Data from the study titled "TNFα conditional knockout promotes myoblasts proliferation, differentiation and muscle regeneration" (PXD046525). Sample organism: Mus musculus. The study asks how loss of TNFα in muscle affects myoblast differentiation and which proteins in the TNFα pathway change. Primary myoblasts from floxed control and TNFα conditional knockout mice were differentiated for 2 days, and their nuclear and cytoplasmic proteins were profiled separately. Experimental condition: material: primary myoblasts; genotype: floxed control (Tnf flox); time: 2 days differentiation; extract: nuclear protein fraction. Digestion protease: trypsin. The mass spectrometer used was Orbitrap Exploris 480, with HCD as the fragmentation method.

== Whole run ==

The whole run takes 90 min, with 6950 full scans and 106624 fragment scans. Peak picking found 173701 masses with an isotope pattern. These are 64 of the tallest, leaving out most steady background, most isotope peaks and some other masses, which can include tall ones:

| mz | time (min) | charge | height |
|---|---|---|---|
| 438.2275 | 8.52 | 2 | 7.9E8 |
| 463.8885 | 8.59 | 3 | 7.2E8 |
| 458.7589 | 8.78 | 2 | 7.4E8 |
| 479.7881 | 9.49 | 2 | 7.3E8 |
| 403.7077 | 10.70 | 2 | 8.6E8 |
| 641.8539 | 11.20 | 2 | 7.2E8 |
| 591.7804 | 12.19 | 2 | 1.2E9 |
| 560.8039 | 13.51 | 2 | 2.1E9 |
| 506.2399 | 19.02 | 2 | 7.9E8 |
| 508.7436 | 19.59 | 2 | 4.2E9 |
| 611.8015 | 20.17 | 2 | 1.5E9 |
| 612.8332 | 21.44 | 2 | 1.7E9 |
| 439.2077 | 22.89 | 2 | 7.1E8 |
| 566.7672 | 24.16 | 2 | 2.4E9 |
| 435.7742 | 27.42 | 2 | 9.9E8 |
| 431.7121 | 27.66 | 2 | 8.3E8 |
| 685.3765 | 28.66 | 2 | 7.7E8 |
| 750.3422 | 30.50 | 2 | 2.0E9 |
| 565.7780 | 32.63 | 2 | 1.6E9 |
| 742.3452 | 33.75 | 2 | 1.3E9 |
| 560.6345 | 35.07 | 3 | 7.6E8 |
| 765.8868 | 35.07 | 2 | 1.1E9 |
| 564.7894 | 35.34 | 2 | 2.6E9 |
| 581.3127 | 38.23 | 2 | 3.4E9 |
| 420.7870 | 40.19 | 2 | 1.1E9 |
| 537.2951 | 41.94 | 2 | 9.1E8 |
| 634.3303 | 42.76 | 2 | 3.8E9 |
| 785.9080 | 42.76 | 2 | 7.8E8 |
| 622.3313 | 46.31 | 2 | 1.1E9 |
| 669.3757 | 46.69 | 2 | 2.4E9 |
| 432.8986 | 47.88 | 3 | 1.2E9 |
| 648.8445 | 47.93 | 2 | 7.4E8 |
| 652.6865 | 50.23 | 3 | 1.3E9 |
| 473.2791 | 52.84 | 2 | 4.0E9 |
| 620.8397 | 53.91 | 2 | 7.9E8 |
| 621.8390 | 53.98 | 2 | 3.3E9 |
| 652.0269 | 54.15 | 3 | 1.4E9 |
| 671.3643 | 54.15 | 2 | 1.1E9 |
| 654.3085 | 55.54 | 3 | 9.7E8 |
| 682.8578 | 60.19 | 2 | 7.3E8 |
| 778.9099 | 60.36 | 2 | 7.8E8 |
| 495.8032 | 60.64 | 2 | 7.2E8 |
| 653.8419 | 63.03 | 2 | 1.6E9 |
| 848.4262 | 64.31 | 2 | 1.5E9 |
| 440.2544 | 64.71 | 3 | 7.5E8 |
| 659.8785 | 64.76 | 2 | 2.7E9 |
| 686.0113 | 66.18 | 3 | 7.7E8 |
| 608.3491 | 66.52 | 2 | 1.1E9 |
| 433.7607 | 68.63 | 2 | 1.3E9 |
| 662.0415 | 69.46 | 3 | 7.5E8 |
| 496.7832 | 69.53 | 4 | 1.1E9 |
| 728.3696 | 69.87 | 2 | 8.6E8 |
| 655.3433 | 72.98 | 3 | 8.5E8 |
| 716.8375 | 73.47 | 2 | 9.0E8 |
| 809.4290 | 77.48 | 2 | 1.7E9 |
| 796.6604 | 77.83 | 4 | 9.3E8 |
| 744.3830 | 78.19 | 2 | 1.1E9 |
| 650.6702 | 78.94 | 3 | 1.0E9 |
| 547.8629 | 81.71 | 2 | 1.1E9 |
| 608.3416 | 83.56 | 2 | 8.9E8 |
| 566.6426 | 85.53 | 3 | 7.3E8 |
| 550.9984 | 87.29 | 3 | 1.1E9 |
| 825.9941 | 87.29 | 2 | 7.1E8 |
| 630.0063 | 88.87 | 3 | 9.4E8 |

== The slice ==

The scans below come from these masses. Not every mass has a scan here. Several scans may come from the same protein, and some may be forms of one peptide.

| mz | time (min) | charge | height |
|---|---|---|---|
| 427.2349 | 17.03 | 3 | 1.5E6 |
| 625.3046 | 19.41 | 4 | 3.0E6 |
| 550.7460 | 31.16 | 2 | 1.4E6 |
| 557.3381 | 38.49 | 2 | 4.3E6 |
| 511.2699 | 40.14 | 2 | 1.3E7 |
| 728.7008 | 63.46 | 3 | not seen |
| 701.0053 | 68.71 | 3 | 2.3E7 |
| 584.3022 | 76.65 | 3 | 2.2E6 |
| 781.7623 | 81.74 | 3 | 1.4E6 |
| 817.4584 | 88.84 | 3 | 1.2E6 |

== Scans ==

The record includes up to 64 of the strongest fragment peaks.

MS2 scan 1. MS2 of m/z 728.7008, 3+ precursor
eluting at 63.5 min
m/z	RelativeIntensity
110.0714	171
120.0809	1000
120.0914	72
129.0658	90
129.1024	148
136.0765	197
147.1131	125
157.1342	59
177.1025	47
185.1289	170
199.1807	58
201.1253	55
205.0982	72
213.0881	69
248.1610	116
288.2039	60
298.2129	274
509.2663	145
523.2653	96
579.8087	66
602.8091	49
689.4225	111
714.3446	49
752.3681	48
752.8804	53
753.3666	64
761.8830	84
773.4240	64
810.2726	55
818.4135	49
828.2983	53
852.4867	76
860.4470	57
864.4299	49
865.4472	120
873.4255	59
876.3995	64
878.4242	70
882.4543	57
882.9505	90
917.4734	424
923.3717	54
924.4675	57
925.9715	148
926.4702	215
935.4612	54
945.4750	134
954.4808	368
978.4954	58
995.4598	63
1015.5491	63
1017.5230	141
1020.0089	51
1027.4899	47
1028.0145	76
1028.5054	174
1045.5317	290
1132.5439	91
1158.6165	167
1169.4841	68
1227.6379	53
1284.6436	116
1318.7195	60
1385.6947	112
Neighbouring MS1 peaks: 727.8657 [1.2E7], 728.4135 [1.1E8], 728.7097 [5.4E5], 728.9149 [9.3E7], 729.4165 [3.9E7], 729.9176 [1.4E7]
Peptide matches:
- GAFGSGALHTGPDYYSQLLTK as its M+1 isotope (prob. 0.99)
From: Histone-lysine N-methyltransferase 2D (Kmt2d, Q6PDK2)
Ion assignments: 110.07 [immonium H], 120.08 [immonium F], 129.07 [b2], 129.10 [y1-H2O], 136.08 [immonium Y], 147.11 [y1], 157.13 [internal-AL-CO], 177.10 [internal-FG-CO], 185.13 [internal-AL], 205.10 [internal-FG], 213.09 [internal-PD], 248.16 [y2], 689.42 [y6], 752.88 [y13-H2O²⁺], 753.37 [y13-NH3²⁺], 761.88 [y13²⁺], 852.49 [y7], 882.45 [y16²⁺], 882.95 [y16²⁺+i], 925.97 [y17²⁺], 926.47 [y17²⁺+i], 945.48 [y18-H2O²⁺], 954.48 [y18²⁺], 1015.55 [y8], 1028.01 [y19²⁺], 1227.64 [y10], 1284.64 [y11], 1385.69 [y12]

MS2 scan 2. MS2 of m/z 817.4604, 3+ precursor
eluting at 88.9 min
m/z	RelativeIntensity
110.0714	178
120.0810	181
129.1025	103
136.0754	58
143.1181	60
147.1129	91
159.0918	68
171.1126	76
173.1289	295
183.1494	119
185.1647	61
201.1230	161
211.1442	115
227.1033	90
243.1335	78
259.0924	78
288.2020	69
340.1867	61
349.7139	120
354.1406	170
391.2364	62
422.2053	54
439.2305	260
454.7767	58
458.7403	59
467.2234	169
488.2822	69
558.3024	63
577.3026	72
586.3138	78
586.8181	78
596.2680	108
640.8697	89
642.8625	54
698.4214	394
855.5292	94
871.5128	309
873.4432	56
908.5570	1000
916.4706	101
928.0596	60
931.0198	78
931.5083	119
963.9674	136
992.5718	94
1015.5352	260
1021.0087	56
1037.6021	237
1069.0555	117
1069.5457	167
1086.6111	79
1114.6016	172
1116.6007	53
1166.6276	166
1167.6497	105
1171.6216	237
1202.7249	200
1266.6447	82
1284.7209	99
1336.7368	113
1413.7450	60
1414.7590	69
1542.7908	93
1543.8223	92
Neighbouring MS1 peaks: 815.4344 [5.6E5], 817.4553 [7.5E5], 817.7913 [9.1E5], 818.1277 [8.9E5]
Peptide matches:
- WDRPLFTVVGLEEPLPLAEIR (prob. 0.90)
From: Protein KTI12 homolog (Kti12, Q9D1R2)
Ion assignments: 120.08 [immonium F], 143.12 [internal-GL-CO], 159.09 [immonium W], 171.11 [internal-GL], 173.13 [internal-TV-CO], 183.15 [internal-PL-CO], 201.12 [internal-TV], 211.14 [internal-PL], 227.10 [internal-EP], 243.13 [internal-LE], 259.09 [internal-EE], 288.20 [y2], 340.19 [internal-EPL], 349.71 [y6²⁺], 454.78 [y8²⁺], 458.74 [b7²⁺], 488.28 [y4], 577.30 [b10-H2O²⁺], 586.31 [b10²⁺], 586.82 [b10²⁺+i], 642.86 [b11²⁺], 698.42 [y6], 908.56 [y8], 916.47 [b7], 1015.54 [b8], 1037.60 [y9], 1086.61 [a9], 1114.60 [b9], 1166.63 [y10], 1171.62 [b10], 1284.72 [b11], 1336.74 [y12], 1413.75 [b12], 1414.76 [b12+i], 1542.79 [b13]

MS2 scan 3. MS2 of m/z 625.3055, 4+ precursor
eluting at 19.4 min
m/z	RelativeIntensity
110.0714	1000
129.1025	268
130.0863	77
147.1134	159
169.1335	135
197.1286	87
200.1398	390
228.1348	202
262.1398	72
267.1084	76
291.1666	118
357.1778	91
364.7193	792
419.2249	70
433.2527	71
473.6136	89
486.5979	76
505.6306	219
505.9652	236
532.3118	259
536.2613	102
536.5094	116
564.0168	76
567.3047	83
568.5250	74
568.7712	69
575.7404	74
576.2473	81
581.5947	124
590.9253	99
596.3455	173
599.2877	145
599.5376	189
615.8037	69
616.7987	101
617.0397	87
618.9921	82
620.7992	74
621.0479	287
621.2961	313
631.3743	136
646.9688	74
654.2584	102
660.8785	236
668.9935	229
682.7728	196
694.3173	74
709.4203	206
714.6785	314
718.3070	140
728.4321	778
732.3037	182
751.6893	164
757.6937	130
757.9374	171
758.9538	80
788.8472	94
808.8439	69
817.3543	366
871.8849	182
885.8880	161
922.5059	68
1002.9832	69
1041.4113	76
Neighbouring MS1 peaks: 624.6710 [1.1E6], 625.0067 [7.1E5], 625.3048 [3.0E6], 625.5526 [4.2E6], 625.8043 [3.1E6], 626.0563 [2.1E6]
Peptide matches:
- NLEHGC[Carbamidomethyl]ENSHEGVLGHPVIQSGK (prob. 0.99)
From: Tripartite motif-containing 12C (Trim12c, D3Z3L3)
Ion assignments: 110.07 [immonium H], 129.10 [y1-H2O], 130.09 [y1-NH3], 147.11 [y1], 169.13 [internal-PV-CO], 197.13 [internal-PV], 200.14 [a2], 228.13 [b2], 267.11 [internal-EH], 291.17 [y3], 357.18 [b3], 364.72 [y7²⁺], 419.22 [y4], 433.25 [y8²⁺], 486.60 [y14³⁺], 532.31 [y5], 536.26 [y20⁴⁺], 536.51 [y20⁴⁺+i], 568.53 [y21⁴⁺], 568.77 [y21⁴⁺+i], 590.93 [b16³⁺], 596.35 [y12²⁺], 620.80 [prec-H2O⁴⁺], 621.05 [prec-NH3⁴⁺], 621.30 [prec-NH3⁴⁺+i], 631.37 [y6], 654.26 [b11²⁺], 660.88 [y13²⁺], 668.99 [y19³⁺], 682.77 [b12²⁺], 714.68 [y20³⁺], 728.43 [y7], 732.30 [b13²⁺], 757.69 [y21³⁺], 788.85 [b14²⁺], 808.84 [b15-NH3²⁺], 817.35 [b15²⁺], 885.89 [b16²⁺], 922.51 [y9], 1002.98 [y19²⁺], 1041.41 [b9]

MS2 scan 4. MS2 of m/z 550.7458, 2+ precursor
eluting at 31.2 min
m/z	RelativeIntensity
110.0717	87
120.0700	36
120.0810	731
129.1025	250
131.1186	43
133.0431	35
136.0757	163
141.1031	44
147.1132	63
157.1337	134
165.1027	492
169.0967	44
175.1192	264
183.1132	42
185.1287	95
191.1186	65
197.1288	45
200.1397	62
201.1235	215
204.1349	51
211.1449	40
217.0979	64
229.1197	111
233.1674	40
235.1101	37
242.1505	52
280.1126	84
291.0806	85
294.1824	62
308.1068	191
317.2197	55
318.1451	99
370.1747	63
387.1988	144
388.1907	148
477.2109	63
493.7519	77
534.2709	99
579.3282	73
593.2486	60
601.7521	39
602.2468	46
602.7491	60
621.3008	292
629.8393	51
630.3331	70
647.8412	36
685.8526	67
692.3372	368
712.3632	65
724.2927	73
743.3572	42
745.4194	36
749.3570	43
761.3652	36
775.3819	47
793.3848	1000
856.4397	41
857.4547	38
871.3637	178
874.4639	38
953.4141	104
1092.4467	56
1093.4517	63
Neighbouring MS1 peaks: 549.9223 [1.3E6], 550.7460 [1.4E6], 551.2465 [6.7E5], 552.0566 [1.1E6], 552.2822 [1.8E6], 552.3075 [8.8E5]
Peptide matches:
- FC[Carbamidomethyl]TASFPDR (prob. 0.99)
From: Tripartite motif-containing 12C (Trim12c, D3Z3L3)
Ion assignments: 120.08 [immonium F], 133.04 [immonium C(cam)], 175.12 [y1], 217.10 [internal-SF-H2O], 235.11 [internal-SF], 280.11 [a2], 308.11 [b2], 370.17 [y3-NH3], 387.20 [y3], 388.19 [y7-H2O²⁺], 477.21 [y8²⁺], 534.27 [y4], 621.30 [y5], 692.34 [y6], 775.38 [y7-H2O], 793.38 [y7], 953.41 [y8]

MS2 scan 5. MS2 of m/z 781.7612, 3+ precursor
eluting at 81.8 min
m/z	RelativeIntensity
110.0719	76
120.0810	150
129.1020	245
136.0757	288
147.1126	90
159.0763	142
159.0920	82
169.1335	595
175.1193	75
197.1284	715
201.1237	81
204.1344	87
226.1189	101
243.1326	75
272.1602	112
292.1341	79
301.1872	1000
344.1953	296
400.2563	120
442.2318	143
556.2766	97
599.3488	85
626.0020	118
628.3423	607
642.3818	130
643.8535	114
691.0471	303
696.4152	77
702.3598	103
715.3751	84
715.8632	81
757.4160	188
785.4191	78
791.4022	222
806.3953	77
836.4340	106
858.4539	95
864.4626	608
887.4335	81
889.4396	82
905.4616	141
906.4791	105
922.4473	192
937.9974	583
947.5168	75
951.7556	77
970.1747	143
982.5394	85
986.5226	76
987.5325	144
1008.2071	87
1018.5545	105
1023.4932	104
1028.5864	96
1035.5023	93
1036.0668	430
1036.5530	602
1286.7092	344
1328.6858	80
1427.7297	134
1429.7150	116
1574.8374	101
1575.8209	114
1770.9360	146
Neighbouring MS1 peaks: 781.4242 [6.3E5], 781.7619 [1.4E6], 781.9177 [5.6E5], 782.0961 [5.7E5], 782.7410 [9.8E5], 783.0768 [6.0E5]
Peptide matches:
- TGIPVFPDTKPYGVLDLEVPGK as its M+1 isotope (prob. 0.99)
From: Histone-lysine N-methyltransferase 2D (Kmt2d, Q6PDK2)
Ion assignments: 120.08 [immonium F], 129.10 [y1-H2O], 136.08 [immonium Y], 147.11 [y1], 159.08 [b2], 204.13 [y2], 272.16 [b3], 301.19 [y3], 344.20 [internal-PVF], 400.26 [y4], 442.23 [internal-PDTK], 556.28 [internal-PVFPD], 642.38 [y6], 643.85 [y12²⁺], 757.42 [y7], 864.46 [y16²⁺], 938.00 [y17²⁺], 987.53 [y18²⁺], 1036.07 [y19²⁺], 1286.71 [y12]

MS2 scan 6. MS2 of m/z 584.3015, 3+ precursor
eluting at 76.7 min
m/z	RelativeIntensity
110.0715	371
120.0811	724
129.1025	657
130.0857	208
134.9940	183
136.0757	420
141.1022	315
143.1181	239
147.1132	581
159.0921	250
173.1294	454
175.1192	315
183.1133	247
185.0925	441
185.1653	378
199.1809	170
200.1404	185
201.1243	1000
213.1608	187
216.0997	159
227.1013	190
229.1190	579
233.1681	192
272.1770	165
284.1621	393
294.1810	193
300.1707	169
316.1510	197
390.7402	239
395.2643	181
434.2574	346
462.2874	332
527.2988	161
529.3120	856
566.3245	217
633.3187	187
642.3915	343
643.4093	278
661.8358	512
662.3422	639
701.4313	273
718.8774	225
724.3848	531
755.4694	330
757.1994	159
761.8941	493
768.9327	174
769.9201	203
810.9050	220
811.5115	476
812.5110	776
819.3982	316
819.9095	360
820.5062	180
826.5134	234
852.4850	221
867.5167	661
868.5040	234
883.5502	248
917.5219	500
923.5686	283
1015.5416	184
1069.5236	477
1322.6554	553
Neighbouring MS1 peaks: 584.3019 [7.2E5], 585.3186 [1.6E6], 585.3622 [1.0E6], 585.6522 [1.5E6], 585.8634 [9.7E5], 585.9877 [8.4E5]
Peptide matches:
- LN[Deamidated]SIGSYYKPWFFK (prob. 0.99)
From: Delta(24)-sterol reductase (Dhcr24, Q8VCH6)
Ion assignments: 120.08 [immonium F], 129.10 [y1-H2O], 130.09 [y1-NH3], 136.08 [immonium Y], 147.11 [y1], 159.09 [immonium W], 201.12 [a2], 229.12 [b2], 294.18 [y2], 316.15 [b3], 633.32 [y9²⁺], 661.84 [y10²⁺], 662.34 [y10²⁺+i], 724.38 [y5], 761.89 [y12²⁺], 810.91 [y13-NH3²⁺], 819.40 [y13²⁺], 852.49 [y6], 1015.54 [y7], 1322.66 [y10]

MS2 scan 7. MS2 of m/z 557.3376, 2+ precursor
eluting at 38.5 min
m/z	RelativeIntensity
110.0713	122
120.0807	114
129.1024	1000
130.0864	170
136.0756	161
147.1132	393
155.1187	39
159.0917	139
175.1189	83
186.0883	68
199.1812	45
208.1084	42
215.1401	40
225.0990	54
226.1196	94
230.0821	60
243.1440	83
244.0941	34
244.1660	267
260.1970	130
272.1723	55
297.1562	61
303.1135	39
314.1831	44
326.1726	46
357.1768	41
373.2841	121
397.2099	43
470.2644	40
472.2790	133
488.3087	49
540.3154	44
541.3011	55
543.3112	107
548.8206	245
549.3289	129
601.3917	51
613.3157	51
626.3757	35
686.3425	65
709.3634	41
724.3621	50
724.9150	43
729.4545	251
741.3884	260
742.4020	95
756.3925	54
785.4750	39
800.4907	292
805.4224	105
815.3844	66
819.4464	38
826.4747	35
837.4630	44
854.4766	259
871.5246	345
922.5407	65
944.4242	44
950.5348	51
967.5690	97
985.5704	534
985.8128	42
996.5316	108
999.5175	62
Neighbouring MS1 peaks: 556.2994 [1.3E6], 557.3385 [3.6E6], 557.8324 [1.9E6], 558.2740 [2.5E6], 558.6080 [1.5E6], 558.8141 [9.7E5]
Peptide matches:
- KNAAGALDLLK (prob. 0.99)
From: Transcription elongation factor A protein 1 (Tcea1, P10711)
Ion assignments: 129.10 [y1-H2O], 130.09 [y1-NH3], 147.11 [y1], 186.09 [internal-NA], 226.12 [b2-NH3], 243.14 [b2], 260.20 [y2], 297.16 [b3-NH3], 314.18 [b3], 357.18 [internal-GALD], 373.28 [y3], 488.31 [y4], 548.82 [prec-NH3²⁺], 601.39 [y5], 724.36 [b8-NH3], 729.45 [y7], 741.39 [b8], 800.49 [y8], 826.47 [a9], 854.48 [b9], 871.52 [y9], 950.53 [b10-NH3], 967.57 [b10], 985.57 [y10]
Likely co-fragmented peptide: KGEELEEEWAPVEK/3 at m/z 558.27, with 472.28 [y4], 543.31 [y5], 815.38 [b7], 944.42 [b8]

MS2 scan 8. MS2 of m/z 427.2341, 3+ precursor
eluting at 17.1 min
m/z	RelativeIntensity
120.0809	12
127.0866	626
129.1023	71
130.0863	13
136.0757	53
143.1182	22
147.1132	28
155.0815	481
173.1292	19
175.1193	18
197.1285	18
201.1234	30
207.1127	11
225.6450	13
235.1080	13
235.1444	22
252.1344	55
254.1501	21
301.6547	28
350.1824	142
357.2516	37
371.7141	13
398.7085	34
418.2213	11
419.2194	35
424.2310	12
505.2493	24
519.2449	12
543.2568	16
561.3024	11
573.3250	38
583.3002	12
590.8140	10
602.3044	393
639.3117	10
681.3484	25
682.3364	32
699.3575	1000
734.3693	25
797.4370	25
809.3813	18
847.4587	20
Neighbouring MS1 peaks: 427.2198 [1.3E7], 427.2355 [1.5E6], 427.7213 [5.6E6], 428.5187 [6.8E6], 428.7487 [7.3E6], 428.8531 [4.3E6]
Peptide matches:
- VYAVLSDKEQK (prob. 0.50)
- none of these (prob. 0.50)
From: DnaJ homolog subfamily C member 9 (Dnajc9, Q91WN1), if the peptide is right
Ion assignments: 129.10 [y1-H2O], 130.09 [y1-NH3], 136.08 [immonium Y], 147.11 [y1], 235.14 [a2], 424.23 [y7²⁺], 590.81 [y10²⁺], 734.37 [y6], 847.46 [y7]
Likely co-fragmented peptide: GPPPSWGR/2 at m/z 427.22, with 155.08 [b2], 175.12 [y1], 252.13 [b3], 418.22 [y3], 505.25 [y4], 602.30 [y5], 699.36 [y6]

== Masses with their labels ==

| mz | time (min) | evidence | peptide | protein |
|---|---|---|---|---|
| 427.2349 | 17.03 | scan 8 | VYAVLSDKEQK (only a guess) | Dnajc9, if the peptide is right |
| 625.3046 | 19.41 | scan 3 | NLEHGC[Carbamidomethyl]ENSHEGVLGHPVIQSGK | Trim12c |
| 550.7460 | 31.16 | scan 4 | FC[Carbamidomethyl]TASFPDR | Trim12c |
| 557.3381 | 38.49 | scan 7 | KNAAGALDLLK | Tcea1 |
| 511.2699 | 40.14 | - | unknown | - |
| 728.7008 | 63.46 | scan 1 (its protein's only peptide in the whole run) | GAFGSGALHTGPDYYSQLLTK as its M+1 isotope | Kmt2d (rests on one peptide) |
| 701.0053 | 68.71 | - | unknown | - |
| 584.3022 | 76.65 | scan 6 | LN[Deamidated]SIGSYYKPWFFK | Dhcr24 |
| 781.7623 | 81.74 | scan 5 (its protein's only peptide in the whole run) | TGIPVFPDTKPYGVLDLEVPGK as its M+1 isotope | Kmt2d (rests on one peptide) |
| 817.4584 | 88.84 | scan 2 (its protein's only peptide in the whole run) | WDRPLFTVVGLEEPLPLAEIR | Kti12 (rests on one peptide) |

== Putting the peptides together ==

- Scans 1 and 5: 2 peptides of Histone-lysine N-methyltransferase 2D (Kmt2d, Q6PDK2). These scans cover residues 4644-4664 and 4798-4819 of its 5588 residues.
- Scans 3 and 4: 2 peptides of Tripartite motif-containing 12C (Trim12c, D3Z3L3). These scans cover residues 329-351 and 468-476 of its 497 residues.